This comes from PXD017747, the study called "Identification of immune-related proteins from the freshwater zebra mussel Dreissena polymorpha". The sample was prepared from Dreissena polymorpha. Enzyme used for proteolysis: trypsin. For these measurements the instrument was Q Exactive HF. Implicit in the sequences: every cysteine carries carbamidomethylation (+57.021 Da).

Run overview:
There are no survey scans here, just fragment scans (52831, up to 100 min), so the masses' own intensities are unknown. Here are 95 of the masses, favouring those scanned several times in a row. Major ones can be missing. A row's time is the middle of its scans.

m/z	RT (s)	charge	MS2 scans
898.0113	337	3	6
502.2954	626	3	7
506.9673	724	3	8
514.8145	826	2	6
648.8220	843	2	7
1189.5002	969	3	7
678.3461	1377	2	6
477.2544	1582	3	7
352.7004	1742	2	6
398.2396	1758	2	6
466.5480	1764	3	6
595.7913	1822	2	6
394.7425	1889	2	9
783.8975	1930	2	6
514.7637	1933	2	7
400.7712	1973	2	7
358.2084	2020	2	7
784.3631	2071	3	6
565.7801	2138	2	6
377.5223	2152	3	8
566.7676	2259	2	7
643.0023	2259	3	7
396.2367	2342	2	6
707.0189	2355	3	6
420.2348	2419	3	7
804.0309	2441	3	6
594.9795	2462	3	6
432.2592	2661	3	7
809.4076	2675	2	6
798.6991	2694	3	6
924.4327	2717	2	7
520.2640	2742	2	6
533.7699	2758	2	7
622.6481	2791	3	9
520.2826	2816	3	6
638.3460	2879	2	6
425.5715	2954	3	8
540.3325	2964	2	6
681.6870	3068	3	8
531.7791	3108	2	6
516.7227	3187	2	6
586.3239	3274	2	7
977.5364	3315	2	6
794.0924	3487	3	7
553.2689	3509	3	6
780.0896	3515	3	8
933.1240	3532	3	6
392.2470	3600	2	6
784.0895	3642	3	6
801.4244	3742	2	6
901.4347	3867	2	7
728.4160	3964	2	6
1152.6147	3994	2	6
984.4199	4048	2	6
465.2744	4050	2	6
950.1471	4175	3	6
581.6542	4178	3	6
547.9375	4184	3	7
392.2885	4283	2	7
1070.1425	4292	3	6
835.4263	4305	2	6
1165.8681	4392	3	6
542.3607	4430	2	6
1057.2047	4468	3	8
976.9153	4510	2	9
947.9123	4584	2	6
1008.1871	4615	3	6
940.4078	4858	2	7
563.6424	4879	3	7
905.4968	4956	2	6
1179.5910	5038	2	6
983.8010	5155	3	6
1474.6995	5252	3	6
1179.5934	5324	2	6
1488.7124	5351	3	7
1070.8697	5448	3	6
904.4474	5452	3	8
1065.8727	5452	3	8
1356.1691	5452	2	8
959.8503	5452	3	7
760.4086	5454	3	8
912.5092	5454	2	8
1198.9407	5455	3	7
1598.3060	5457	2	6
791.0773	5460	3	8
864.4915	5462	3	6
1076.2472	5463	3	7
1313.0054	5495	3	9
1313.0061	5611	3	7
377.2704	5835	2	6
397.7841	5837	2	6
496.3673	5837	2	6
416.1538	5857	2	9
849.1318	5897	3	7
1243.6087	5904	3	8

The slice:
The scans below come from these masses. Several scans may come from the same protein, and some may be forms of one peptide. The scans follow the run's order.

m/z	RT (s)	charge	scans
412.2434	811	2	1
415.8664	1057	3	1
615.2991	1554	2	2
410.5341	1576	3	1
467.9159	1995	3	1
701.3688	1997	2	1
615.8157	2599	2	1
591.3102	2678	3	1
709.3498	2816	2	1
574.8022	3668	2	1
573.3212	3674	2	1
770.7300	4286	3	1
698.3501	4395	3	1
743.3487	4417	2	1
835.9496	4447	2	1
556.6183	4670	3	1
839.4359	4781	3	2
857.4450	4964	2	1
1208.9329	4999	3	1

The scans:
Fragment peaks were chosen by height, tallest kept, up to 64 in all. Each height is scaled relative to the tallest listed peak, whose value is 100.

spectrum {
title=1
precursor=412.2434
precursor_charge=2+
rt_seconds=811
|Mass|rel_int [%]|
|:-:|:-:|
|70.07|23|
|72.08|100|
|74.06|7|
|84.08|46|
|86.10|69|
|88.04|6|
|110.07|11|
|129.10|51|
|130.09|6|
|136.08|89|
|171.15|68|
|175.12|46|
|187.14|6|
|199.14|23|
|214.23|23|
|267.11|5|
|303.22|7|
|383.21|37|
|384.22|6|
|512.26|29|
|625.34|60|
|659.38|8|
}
Matches:
  VVIEHAR (95%)
Protein: Serine/arginine-rich splicing factor 5 (DPMN_088791, A0A9D4KV70)
Peak labels: 72.08: immonium V, 86.10: immonium L/I, 110.07: immonium H, 171.15: a2, 175.12: y1, 199.14: b2, 267.11: internal EH, 383.21: y3, 512.26: y4, 625.34: y5

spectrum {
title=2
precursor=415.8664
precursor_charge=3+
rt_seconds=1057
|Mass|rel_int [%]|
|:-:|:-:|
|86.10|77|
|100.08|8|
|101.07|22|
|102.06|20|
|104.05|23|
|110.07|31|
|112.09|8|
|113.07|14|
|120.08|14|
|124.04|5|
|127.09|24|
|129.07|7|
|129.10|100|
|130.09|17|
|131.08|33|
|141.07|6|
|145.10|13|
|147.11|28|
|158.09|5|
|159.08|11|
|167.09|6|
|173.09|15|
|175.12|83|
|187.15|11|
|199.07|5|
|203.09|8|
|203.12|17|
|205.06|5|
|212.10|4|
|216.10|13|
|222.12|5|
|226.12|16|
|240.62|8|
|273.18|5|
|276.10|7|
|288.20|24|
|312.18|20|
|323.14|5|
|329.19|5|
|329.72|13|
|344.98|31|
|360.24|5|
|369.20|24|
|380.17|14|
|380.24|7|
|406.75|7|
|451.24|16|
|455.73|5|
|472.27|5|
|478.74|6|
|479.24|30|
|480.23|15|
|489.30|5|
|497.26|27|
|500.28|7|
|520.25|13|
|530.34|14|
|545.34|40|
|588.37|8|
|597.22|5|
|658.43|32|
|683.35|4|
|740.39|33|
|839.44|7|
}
Matches:
  AGM(+15.99)MVGSVQGHR (90%)
  AGMM(+15.99)VGSVQGHR (10%)
Localization is not certain.
Protein: Cornifelin (DPMN_054668, A0A9D4CQT2)
Peak labels (top candidate): 101.07: a2, 104.05: immonium M, 110.07: immonium H, 112.09: immonium R-NH3, 129.07: b2, 158.09: y1-NH3, 175.12: y1, 212.10: b3-CH4SO, 240.62: y4-NH3 2+, 276.10: b3, 312.18: y2, 323.14: internal QGH, 369.20: y3, 480.23: y4-NH3, 497.26: y4, 683.35: y6, 740.39: y7, 839.44: y8

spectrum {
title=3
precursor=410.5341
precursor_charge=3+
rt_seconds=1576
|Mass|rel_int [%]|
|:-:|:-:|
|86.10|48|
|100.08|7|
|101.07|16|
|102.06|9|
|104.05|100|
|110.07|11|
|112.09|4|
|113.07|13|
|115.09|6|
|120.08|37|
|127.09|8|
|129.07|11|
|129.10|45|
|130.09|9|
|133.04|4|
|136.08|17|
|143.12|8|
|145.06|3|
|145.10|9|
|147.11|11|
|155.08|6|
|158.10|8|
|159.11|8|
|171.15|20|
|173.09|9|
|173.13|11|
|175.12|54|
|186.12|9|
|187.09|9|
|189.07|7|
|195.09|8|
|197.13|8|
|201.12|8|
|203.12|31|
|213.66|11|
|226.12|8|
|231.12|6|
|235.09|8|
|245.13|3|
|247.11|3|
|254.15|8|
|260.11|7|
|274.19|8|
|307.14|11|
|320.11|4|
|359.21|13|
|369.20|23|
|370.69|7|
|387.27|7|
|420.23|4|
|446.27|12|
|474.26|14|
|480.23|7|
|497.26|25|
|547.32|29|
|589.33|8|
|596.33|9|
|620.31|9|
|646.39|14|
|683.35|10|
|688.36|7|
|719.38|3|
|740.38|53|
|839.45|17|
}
Relative to scan 2, the neutral mass is about 16.00 Da lighter. Shared peaks include that scan's b2, y1, y3, y4, y6, y7 and y8. Shifted by that mass: that scan's b3 to 260.11.
Matches:
  AGMMVGSVQGHR (99%)
Protein: Cornifelin (DPMN_054668, A0A9D4CQT2)
Peak labels: 101.07: a2, 104.05: immonium M, 110.07: immonium H, 112.09: immonium R-NH3, 129.07: b2, 175.12: y1, 260.11: b3, 320.11: internal GMM, 369.20: y3, 370.69: y7 2+, 420.23: y8 2+, 480.23: y4-NH3, 497.26: y4, 596.33: y5, 683.35: y6, 740.38: y7, 839.45: y8

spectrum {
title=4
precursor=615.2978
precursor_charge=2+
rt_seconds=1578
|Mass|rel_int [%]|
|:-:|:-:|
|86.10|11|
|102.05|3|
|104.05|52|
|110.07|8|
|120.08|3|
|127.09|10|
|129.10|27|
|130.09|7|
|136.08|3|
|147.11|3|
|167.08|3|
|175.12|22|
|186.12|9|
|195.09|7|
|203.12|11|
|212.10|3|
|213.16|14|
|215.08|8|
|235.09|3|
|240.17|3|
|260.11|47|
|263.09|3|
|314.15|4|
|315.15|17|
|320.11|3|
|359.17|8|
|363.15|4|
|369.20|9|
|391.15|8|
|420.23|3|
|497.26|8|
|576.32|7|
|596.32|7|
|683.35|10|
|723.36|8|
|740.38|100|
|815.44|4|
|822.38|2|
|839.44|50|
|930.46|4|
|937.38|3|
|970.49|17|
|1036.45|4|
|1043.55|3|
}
Same neutral mass as scan 3, at another charge and at about the same time. The peaks in common include scan 3's y1, y3, y4, y5, y6, y7, y8 and y8 2+.
Matches:
  AGMMVGSVQGHR (99%)
Protein: Cornifelin (DPMN_054668, A0A9D4CQT2)
Peak labels: 104.05: immonium M, 110.07: immonium H, 175.12: y1, 195.09: internal GH, 235.09: internal MM-CO, 260.11: b3, 263.09: internal MM, 320.11: internal GMM, 363.15: a4, 369.20: y3, 391.15: b4, 420.23: y8 2+, 497.26: y4, 596.32: y5, 683.35: y6, 723.36: y7-NH3, 740.38: y7, 839.44: y8, 970.49: y9

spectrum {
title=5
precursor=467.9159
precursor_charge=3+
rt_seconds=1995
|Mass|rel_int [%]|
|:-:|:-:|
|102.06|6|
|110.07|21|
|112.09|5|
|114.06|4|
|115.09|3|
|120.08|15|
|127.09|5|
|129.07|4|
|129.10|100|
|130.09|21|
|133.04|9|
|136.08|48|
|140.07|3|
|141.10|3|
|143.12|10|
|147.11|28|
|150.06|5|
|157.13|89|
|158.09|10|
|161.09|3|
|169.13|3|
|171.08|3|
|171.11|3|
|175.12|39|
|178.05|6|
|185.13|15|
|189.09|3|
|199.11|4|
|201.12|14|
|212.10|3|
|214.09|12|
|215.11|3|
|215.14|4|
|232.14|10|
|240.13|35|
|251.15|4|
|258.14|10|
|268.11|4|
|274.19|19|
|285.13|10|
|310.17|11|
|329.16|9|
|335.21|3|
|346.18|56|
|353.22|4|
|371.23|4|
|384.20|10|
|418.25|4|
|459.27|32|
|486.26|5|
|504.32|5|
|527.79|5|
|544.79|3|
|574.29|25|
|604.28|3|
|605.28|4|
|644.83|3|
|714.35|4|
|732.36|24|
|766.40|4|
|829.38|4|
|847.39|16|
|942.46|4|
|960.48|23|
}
Matches:
  AIEKLDGTDINGR (99%)
Protein: Serine/arginine-rich splicing factor 5 (DPMN_088791, A0A9D4KV70)
Peak labels: 102.06: immonium E, 112.09: immonium R-NH3, 157.13: a2, 158.09: y1-NH3, 175.12: y1, 185.13: b2, 215.11: y2-NH3, 232.14: y2, 240.13: internal EK-H2O, 258.14: internal EK, 329.16: y3-NH3, 346.18: y3, 353.22: internal IEK-H2O, 371.23: internal IEK, 459.27: y4, 486.26: internal EKLD, 544.79: y10 2+, 574.29: y5, 732.36: y7, 829.38: y8-H2O, 847.39: y8, 942.46: y9-H2O, 960.48: y9

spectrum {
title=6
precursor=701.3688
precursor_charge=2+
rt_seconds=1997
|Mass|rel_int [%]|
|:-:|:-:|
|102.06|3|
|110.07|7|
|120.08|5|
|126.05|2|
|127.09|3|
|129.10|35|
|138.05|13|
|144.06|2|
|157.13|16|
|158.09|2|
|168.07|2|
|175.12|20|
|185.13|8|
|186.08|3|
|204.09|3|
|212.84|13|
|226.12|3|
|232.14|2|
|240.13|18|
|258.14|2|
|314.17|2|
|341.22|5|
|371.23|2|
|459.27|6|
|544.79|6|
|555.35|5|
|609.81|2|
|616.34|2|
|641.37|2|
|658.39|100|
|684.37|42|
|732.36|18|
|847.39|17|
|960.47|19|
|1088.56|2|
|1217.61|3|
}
The same neutral mass as scan 5, at another charge and at about the same time. Shared peaks include scan 5's b2, y1, y2, y4, y7, y8, y9 and y10 2+.
Matches:
  AIEKLDGTDINGR (99%)
Protein: Serine/arginine-rich splicing factor 5 (DPMN_088791, A0A9D4KV70)
Peak labels: 102.06: immonium E, 157.13: a2, 158.09: y1-NH3, 175.12: y1, 185.13: b2, 232.14: y2, 314.17: b3, 371.23: internal IEK, 459.27: y4, 544.79: y10 2+, 555.35: b5, 732.36: y7, 847.39: y8, 960.47: y9, 1088.56: y10, 1217.61: y11

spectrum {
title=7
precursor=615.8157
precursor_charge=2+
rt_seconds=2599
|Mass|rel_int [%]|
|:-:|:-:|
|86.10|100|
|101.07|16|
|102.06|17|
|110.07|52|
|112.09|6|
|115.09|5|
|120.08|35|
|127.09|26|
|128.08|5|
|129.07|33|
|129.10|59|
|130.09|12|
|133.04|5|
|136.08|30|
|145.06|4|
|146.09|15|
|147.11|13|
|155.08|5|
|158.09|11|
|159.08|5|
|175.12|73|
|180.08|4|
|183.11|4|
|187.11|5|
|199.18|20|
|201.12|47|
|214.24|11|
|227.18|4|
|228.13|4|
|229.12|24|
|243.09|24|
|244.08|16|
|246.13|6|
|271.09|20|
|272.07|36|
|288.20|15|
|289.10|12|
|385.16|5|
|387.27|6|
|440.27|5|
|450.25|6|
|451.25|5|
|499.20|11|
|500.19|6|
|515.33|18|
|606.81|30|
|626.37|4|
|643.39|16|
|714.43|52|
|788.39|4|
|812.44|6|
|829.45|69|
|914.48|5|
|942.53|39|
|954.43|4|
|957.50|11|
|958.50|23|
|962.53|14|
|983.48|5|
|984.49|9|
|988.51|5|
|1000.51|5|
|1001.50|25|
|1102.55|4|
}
Matches:
  QCIDAQQVLR (99%)
Protein: Signal recognition particle subunit SRP68 (DPMN_025743, A0A9D4RC41)
Peak labels: 86.10: immonium L/I, 101.07: a1, 112.09: immonium R-NH3, 133.04: immonium C(cam), 158.09: y1-NH3, 175.12: y1, 201.12: internal ID-CO, 228.13: internal QV, 229.12: internal ID, 271.09: b2-H2O, 272.07: b2-NH3, 288.20: y2, 289.10: b2, 385.16: b3-NH3, 387.27: y3, 499.20: b4-H2O, 500.19: b4-NH3, 515.33: y4, 606.81: prec-H2O 2+, 626.37: y5-NH3, 643.39: y5, 714.43: y6, 829.45: y7, 942.53: y8

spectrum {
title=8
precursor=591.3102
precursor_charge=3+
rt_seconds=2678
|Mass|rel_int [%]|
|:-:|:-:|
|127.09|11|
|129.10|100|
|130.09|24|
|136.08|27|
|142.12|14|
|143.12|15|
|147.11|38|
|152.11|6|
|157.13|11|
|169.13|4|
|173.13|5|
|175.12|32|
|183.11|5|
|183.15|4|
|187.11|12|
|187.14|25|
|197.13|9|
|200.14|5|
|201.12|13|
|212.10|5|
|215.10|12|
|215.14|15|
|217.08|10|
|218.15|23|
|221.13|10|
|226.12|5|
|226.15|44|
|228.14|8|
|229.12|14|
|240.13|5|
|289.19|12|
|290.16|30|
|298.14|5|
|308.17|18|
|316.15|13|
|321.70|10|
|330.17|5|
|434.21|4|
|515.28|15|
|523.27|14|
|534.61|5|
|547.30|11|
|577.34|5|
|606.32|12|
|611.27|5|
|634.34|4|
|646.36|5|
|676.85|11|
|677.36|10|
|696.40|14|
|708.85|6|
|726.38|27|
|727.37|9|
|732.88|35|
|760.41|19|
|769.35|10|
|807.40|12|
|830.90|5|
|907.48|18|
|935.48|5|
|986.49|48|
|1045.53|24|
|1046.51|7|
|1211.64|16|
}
Matches:
  LTDVMPKPYPNPEAAK with an M+1 precursor (99%)
Protein: Cytochrome c domain-containing protein (DPMN_176872, A0A9D4EBV1)
Peak labels: 129.10: y1-H2O, 130.09: y1-NH3, 136.08: immonium Y, 147.11: y1, 187.14: a2, 197.13: b2-H2O, 200.14: y2-H2O, 201.12: y2-NH3, 215.14: b2, 218.15: y2, 289.19: y3, 298.14: internal PEA, 316.15: internal TDV, 330.17: b3, 515.28: y5, 523.27: b9 2+, 606.32: y11 2+, 726.38: y7, 986.49: y9, 1045.53: b9, 1211.64: y11

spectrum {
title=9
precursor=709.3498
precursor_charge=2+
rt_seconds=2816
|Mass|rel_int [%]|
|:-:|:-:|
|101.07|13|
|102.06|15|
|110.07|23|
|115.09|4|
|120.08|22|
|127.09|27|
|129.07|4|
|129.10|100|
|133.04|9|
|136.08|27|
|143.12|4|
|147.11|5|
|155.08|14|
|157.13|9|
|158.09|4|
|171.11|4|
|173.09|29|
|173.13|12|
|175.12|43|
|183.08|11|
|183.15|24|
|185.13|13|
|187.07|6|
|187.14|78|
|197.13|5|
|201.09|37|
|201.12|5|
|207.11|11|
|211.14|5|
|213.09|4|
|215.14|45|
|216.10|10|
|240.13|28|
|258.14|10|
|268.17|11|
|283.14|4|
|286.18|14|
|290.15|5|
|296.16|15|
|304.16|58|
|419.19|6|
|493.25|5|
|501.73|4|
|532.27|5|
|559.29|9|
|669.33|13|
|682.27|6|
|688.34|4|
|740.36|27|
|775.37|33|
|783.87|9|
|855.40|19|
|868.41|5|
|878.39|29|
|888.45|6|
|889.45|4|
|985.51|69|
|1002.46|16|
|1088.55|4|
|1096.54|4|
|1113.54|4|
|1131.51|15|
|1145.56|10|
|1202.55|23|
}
Matches:
  TLAEFDAHIDER with an M+1 precursor (90%)
Protein: Uncharacterized protein (DPMN_173825, A0A9D4E5V6)
Peak labels: 102.06: immonium E, 110.07: immonium H, 120.08: immonium F, 158.09: y1-NH3, 175.12: y1, 187.14: a2, 197.13: b2-H2O, 215.14: b2, 268.17: b3-H2O, 286.18: b3, 304.16: y2, 419.19: y3, 501.73: y8 2+, 532.27: y4, 669.33: y5, 740.36: y6, 855.40: y7, 1002.46: y8, 1113.54: b10, 1131.51: y9, 1202.55: y10

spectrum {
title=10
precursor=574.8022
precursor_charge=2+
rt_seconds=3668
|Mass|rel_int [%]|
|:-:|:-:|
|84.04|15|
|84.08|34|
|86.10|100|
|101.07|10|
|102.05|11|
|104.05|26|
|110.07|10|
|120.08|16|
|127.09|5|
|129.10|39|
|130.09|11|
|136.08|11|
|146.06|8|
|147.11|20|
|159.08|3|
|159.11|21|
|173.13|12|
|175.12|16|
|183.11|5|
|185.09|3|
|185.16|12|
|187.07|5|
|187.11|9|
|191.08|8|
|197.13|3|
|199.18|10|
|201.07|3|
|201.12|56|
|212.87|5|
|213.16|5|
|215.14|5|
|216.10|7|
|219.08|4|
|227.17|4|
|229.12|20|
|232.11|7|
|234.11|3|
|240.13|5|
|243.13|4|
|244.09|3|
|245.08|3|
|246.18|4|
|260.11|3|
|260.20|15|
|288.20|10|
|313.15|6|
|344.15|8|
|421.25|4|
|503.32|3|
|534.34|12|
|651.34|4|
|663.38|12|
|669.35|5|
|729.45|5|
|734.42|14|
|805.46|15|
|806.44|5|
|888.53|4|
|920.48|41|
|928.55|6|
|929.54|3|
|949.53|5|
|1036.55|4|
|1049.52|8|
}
Matches:
  VEDAAELFVR (99%)
Protein: Alpha-soluble NSF attachment protein (DPMN_101682, A0A9D4R8J9)
Peak labels: 84.04: immonium E-H2O, 86.10: immonium L/I, 102.05: immonium E, 120.08: immonium F, 159.08: internal DA-CO, 175.12: y1, 187.07: internal DA, 201.12: a2, 215.14: internal EL-CO, 229.12: b2, 243.13: internal EL, 245.08: internal ED, 344.15: b3, 421.25: y3, 534.34: y4, 663.38: y5, 734.42: y6, 805.46: y7, 920.48: y8, 1049.52: y9

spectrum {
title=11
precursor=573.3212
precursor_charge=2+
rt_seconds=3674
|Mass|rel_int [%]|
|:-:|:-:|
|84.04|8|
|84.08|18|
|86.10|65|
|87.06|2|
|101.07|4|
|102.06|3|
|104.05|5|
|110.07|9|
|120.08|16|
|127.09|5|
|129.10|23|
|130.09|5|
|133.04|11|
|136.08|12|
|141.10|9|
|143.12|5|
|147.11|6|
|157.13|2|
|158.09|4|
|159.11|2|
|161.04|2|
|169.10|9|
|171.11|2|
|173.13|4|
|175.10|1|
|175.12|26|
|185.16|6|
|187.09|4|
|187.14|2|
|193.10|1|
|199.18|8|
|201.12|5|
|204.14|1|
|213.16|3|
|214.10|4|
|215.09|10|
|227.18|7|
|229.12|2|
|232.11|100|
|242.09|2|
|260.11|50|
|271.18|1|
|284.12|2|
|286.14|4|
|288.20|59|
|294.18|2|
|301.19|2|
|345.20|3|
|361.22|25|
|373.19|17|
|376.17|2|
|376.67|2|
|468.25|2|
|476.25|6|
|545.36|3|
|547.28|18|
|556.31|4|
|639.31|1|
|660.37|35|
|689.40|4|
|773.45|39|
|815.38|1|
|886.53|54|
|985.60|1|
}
Matches:
  CVILLADSVR (99%)
Protein: Cystathionine beta-synthase (DPMN_058196, A0A9D4C1J5)
Peak labels: 86.10: immonium L/I, 133.04: a1, 158.09: y1-NH3, 175.12: y1, 185.16: internal VI-CO, 199.18: internal IL-CO, 213.16: internal VI, 227.18: internal IL, 232.11: a2, 242.09: b2-H2O, 260.11: b2, 345.20: a3, 361.22: y3, 373.19: b3, 476.25: y4, 547.28: y5, 660.37: y6, 773.45: y7, 886.53: y8, 985.60: y9

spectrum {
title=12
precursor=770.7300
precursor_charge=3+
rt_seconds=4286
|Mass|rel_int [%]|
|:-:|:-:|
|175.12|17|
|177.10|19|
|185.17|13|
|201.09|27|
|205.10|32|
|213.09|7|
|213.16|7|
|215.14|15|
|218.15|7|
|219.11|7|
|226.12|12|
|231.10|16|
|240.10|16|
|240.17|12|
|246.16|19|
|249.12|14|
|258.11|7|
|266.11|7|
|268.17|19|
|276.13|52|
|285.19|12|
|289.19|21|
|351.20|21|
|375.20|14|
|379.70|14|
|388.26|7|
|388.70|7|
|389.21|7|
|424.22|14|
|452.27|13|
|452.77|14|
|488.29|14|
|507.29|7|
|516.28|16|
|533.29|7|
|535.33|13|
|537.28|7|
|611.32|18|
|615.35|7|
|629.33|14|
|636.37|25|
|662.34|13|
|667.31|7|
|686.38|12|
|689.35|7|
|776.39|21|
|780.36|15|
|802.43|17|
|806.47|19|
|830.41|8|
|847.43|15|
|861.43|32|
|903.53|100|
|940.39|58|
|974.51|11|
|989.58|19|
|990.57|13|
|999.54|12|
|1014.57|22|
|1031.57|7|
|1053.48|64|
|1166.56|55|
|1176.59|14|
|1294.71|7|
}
Matches:
  AAIYKGEQSALSDLAQEADSLK with an M+2 precursor (60%)
Protein: Signal recognition particle subunit SRP68 (DPMN_025743, A0A9D4RC41), if the peptide is right
Peak labels: 533.29: y5, 662.34: y6, 861.43: b8, 974.51: y9, 1176.59: y11

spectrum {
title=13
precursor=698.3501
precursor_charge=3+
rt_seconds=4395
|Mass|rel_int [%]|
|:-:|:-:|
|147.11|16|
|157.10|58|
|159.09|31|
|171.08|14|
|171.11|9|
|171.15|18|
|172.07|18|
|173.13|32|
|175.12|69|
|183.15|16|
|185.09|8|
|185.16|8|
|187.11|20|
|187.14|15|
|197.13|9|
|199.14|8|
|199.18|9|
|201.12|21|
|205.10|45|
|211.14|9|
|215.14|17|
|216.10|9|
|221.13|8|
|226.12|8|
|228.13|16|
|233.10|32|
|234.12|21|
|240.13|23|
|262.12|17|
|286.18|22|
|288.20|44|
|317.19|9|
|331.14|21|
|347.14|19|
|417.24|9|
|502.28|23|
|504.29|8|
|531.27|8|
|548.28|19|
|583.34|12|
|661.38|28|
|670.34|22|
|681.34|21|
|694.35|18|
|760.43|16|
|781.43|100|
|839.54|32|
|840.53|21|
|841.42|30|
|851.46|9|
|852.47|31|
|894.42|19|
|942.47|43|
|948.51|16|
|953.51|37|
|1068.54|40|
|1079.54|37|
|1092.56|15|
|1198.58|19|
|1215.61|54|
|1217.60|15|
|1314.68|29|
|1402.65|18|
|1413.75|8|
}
Matches:
  TMNFSVVVFDTAPTGHTLR (90%)
Protein: ArsA/GET3 Anion-transporting ATPase-like domain-containing protein (DPMN_137526, A0A9D4JES5)
Peak labels: 175.12: y1, 205.10: a2, 233.10: b2, 286.18: internal SVV, 288.20: y2, 347.14: b3, 583.34: y5, 781.43: y7, 852.47: y8, 894.42: b17-H2O 2+, 953.51: y9, 1068.54: y10, 1198.58: y11-NH3, 1215.61: y11, 1314.68: y12, 1413.75: y13

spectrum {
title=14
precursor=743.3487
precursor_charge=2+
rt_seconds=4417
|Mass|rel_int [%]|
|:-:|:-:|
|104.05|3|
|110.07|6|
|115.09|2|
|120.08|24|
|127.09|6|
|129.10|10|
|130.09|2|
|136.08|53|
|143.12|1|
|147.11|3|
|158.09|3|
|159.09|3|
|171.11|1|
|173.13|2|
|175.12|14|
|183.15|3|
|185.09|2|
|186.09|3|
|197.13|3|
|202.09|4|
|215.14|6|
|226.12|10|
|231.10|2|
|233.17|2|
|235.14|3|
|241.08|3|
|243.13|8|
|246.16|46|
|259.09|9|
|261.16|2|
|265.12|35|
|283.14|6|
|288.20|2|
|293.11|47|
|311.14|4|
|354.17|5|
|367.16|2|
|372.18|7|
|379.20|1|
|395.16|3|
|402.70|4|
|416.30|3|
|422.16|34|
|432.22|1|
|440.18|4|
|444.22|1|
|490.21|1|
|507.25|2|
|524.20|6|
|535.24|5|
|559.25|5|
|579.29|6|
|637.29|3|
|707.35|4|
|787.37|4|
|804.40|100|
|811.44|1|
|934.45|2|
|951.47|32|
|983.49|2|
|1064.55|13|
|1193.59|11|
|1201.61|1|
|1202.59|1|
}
Matches:
  YEELFPQFADAR (90%)
Protein: Alpha-soluble NSF attachment protein (DPMN_101682, A0A9D4R8J9)
Peak labels: 120.08: immonium F, 136.08: immonium Y, 158.09: y1-NH3, 175.12: y1, 215.14: internal EL-CO, 226.12: internal PQ, 231.10: internal EE-CO, 233.17: internal LF-CO, 241.08: internal EE-H2O, 243.13: internal EL, 246.16: y2, 259.09: internal EE, 261.16: internal LF, 265.12: a2, 293.11: b2, 354.17: internal EEL-H2O, 372.18: internal EEL, 402.70: y7 2+, 422.16: b3, 432.22: y4, 444.22: internal PQFA, 507.25: a4, 535.24: b4, 559.25: internal PQFAD, 579.29: y5, 707.35: y6, 787.37: y7-NH3, 804.40: y7, 951.47: y8, 1064.55: y9, 1193.59: y10

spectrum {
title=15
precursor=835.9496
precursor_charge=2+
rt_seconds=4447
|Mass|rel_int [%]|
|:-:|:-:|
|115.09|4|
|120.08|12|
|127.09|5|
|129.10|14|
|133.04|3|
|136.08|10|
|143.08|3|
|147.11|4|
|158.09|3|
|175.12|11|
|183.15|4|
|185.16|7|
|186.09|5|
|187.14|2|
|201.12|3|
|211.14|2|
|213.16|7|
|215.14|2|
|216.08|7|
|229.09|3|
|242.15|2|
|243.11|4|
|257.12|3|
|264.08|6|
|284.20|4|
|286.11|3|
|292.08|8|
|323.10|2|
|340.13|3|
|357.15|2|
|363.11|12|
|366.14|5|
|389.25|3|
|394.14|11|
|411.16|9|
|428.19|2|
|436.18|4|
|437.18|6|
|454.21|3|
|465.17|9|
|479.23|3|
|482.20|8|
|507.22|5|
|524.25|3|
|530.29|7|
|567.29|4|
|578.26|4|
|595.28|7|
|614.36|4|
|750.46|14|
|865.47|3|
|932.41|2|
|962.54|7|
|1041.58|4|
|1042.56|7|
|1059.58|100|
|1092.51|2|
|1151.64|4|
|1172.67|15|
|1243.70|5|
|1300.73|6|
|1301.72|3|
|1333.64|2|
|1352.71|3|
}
Matches:
  AANNGALPPDLTFITR (99%)
Protein: Cytochrome c domain-containing protein (DPMN_176872, A0A9D4EBV1)
Peak labels: 115.09: a2, 120.08: immonium F, 143.08: b2, 158.09: y1-NH3, 175.12: y1, 183.15: internal LP-CO, 186.09: internal AN, 187.14: internal LT-CO, 211.14: internal LP, 215.14: internal LT, 229.09: internal NN, 242.15: internal GAL, 243.11: internal NGA, 257.12: b3, 357.15: internal ANNG, 389.25: y3, 411.16: b5-NH3, 428.19: b5, 482.20: b6-NH3, 530.29: y9 2+, 595.28: b7-NH3, 750.46: y6, 865.47: y7, 962.54: y8, 1041.58: y9-H2O, 1042.56: y9-NH3, 1059.58: y9, 1172.67: y10, 1243.70: y11, 1300.73: y12

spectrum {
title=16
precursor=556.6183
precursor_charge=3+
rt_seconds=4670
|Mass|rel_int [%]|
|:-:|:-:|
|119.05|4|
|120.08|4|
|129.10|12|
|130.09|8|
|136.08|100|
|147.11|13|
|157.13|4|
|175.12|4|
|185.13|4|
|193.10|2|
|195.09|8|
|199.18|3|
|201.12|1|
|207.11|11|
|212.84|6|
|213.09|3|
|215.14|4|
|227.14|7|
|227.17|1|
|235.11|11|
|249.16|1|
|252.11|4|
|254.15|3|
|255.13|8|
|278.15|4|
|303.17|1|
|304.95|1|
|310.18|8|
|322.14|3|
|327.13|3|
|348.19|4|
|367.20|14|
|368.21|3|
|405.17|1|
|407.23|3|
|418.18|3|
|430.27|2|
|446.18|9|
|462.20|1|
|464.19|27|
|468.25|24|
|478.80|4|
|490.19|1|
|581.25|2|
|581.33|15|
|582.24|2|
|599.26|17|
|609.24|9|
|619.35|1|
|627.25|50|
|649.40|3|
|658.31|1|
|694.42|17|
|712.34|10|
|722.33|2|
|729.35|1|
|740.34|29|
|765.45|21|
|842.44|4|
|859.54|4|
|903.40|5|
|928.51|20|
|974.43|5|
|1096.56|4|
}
Matches:
  HGGPDYIYALLTGYK (99%)
Protein: Cytochrome c domain-containing protein (DPMN_176872, A0A9D4EBV1)
Peak labels: 129.10: y1-H2O, 130.09: y1-NH3, 136.08: immonium Y, 147.11: y1, 157.13: internal AL-CO, 185.13: internal AL, 195.09: b2, 199.18: internal LL-CO, 207.11: internal YA-CO, 213.09: internal PD, 215.14: internal LT, 227.17: internal LL, 235.11: internal YA, 252.11: b3, 310.18: y2, 322.14: internal TGY, 327.13: internal GGPD, 348.19: internal IYA, 367.20: y3, 446.18: b5-H2O, 464.19: b5, 468.25: y4, 581.33: y5, 599.26: a6, 609.24: b6-H2O, 627.25: b6, 694.42: y6, 712.34: a7, 722.33: b7-H2O, 740.34: b7, 765.45: y7, 903.40: b8, 928.51: y8, 974.43: b9

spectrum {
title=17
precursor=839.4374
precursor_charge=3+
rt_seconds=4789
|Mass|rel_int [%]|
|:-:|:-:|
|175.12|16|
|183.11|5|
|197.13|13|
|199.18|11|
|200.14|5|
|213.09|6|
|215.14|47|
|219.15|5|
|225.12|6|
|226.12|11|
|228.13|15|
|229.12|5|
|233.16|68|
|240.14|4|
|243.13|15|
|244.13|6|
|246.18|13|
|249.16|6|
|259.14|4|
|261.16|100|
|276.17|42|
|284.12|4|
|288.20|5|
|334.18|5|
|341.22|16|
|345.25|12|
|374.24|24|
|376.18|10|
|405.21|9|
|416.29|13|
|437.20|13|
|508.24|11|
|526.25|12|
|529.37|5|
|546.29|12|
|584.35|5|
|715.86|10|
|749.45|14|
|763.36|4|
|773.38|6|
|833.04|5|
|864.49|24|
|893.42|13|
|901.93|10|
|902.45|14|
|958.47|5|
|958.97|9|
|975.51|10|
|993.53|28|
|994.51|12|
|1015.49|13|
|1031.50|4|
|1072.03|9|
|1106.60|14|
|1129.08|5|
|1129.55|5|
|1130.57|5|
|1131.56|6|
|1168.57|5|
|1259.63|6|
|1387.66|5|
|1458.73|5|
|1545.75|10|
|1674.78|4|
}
Matches:
  LFLLNLQESAQEVERAEGLDNK (99%)
Protein: Signal recognition particle subunit SRP68 (DPMN_025743, A0A9D4RC41)
Peak labels: 233.16: a2, 244.13: y2-NH3, 261.16: b2, 341.22: internal LLN, 374.24: b3, 376.18: y3, 546.29: y5, 584.35: b5-NH3, 773.38: y14 2+, 893.42: y16-NH3 2+, 901.93: y16 2+, 958.47: y17 2+, 958.97: y17 2+ isotope, 1015.49: y18 2+, 1031.50: y9, 1072.03: y19 2+, 1130.57: y10, 1259.63: y11, 1387.66: y12, 1458.73: y13, 1545.75: y14, 1674.78: y15

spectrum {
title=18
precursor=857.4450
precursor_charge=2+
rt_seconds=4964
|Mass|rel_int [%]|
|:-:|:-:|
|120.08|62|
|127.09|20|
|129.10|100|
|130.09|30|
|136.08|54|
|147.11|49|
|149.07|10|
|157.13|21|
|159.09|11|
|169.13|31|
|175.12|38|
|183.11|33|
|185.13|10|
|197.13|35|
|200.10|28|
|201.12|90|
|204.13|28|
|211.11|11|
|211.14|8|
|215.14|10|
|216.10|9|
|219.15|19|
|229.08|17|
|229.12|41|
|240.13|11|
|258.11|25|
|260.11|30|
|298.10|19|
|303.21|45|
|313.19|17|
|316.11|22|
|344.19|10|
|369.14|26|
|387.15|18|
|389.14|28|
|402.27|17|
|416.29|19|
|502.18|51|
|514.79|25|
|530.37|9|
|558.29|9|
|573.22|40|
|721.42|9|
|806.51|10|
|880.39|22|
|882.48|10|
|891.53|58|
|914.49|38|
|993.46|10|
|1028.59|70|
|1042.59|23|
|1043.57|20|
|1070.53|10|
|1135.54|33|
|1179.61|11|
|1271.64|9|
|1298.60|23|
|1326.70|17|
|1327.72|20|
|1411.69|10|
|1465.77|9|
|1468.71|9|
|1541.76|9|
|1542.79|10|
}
Matches:
  (+42.01)-ADSADAIHGIAAYLGVK (99%)
Protein: GST C-terminal domain-containing protein (DPMN_030543, A0A9D4M2T9)
Peak labels: 129.10: y1-H2O, 130.09: y1-NH3, 136.08: immonium Y, 147.11: y1, 157.13: internal AI-CO, 185.13: internal AI, 229.08: b2, 258.11: internal ADA, 298.10: b3-H2O, 313.19: internal GIAA, 316.11: b3, 369.14: b4-H2O, 387.15: b4, 416.29: y4, 502.18: b5, 514.79: y10 2+, 573.22: b6, 721.42: y7, 880.39: b9, 891.53: y9, 993.46: b10, 1028.59: y10, 1135.54: b12, 1298.60: b13, 1411.69: b14, 1468.71: b15

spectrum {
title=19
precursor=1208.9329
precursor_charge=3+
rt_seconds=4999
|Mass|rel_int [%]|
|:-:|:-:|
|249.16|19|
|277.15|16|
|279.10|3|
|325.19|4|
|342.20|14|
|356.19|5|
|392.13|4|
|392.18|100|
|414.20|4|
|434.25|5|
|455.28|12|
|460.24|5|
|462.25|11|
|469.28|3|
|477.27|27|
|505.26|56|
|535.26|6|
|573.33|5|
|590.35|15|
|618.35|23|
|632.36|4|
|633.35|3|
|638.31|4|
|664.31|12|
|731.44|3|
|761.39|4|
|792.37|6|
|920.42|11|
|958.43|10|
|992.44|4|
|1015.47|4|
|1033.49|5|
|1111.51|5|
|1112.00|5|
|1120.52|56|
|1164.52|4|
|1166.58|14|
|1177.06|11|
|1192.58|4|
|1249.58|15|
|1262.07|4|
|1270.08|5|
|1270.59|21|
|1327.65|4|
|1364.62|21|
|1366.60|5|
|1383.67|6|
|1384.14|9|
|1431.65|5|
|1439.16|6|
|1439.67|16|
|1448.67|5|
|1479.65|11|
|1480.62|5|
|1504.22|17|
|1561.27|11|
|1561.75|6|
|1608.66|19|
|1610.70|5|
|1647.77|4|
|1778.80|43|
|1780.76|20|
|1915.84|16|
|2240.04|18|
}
Matches:
  LYDIIIQNLGEIPNLHGIEDDESLQQEMQTR (99%)
Protein: Signal recognition particle subunit SRP68 (DPMN_025743, A0A9D4RC41)
Peak labels: 249.16: a2, 277.15: b2, 279.10: internal YD, 325.19: internal IPN, 342.20: internal DII, 356.19: internal IQN, 392.18: b3, 414.20: internal NLGE, 455.28: internal DIII, 462.25: internal PNLH, 469.28: internal IIQN, 477.27: a4, 505.26: b4, 535.26: y4, 590.35: a5, 618.35: b5, 664.31: y5, 731.44: b6, 792.37: y6, 920.42: y7, 958.43: y16 2+, 1033.49: y8, 1111.51: y19-H2O 2+, 1112.00: y19-NH3 2+, 1120.52: y19 2+, 1177.06: y20 2+, 1249.58: y10, 1270.08: y22 2+, 1364.62: y11, 1383.67: y24 2+, 1439.16: y25-NH3 2+, 1439.67: y25-NH3 2+ isotope, 1479.65: y12, 1504.22: y26 2+, 1608.66: y13, 1778.80: y15, 1915.84: y16, 2240.04: y19

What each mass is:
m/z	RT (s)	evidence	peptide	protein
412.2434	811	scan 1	VVIEHAR	Serine/arginine-rich splicing factor 5 (A0A9D4KV70)
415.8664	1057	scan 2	AGM(+15.99)MVGSVQGHR (site uncertain)	Cornifelin (A0A9D4CQT2)
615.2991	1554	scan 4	AGMMVGSVQGHR	Cornifelin (A0A9D4CQT2)
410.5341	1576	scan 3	AGMMVGSVQGHR	Cornifelin (A0A9D4CQT2)
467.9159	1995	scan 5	AIEKLDGTDINGR	Serine/arginine-rich splicing factor 5 (A0A9D4KV70)
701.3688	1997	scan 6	AIEKLDGTDINGR	Serine/arginine-rich splicing factor 5 (A0A9D4KV70)
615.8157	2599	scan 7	QCIDAQQVLR	Signal recognition particle subunit SRP68 (A0A9D4RC41)
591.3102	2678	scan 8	LTDVMPKPYPNPEAAK with an M+1 precursor	Cytochrome c domain-containing protein (A0A9D4EBV1)
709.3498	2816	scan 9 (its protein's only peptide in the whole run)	TLAEFDAHIDER with an M+1 precursor	Uncharacterized protein (A0A9D4E5V6) (rests on one peptide)
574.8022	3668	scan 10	VEDAAELFVR	Alpha-soluble NSF attachment protein (A0A9D4R8J9)
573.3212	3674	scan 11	CVILLADSVR	Cystathionine beta-synthase (A0A9D4C1J5)
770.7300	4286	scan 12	AAIYKGEQSALSDLAQEADSLK with an M+2 precursor (uncertain)	Signal recognition particle subunit SRP68 (A0A9D4RC41), if the peptide is right
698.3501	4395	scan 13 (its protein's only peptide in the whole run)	TMNFSVVVFDTAPTGHTLR	ArsA/GET3 Anion-transporting ATPase-like domain-containing protein (A0A9D4JES5) (rests on one peptide)
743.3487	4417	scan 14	YEELFPQFADAR	Alpha-soluble NSF attachment protein (A0A9D4R8J9)
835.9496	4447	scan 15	AANNGALPPDLTFITR	Cytochrome c domain-containing protein (A0A9D4EBV1)
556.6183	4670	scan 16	HGGPDYIYALLTGYK	Cytochrome c domain-containing protein (A0A9D4EBV1)
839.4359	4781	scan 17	LFLLNLQESAQEVERAEGLDNK	Signal recognition particle subunit SRP68 (A0A9D4RC41)
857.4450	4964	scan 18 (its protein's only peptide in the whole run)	(+42.01)-ADSADAIHGIAAYLGVK	GST C-terminal domain-containing protein (A0A9D4M2T9) (rests on one peptide)
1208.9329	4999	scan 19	LYDIIIQNLGEIPNLHGIEDDESLQQEMQTR	Signal recognition particle subunit SRP68 (A0A9D4RC41)

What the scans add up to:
- Scans 1, 5 and 6: 2 peptides of Serine/arginine-rich splicing factor 5 (DPMN_088791, A0A9D4KV70). These scans cover residues 99-105 and 198-210 of its 313 residues.
- Scans 7, 17 and 19: 3 peptides of Signal recognition particle subunit SRP68 (DPMN_025743, A0A9D4RC41). These scans cover residues 235-256, 266-275 and 350-380 of its 554 residues. Scan 12 may belong here too.
- Scans 8, 15 and 16: 3 peptides of Cytochrome c domain-containing protein (DPMN_176872, A0A9D4EBV1). These scans cover residues 151-182 and 185-199 of its 304 residues.
- Scans 10 and 14: 2 peptides of Alpha-soluble NSF attachment protein (DPMN_101682, A0A9D4R8J9). These scans cover residues 36-45 and 226-237 of its 291 residues.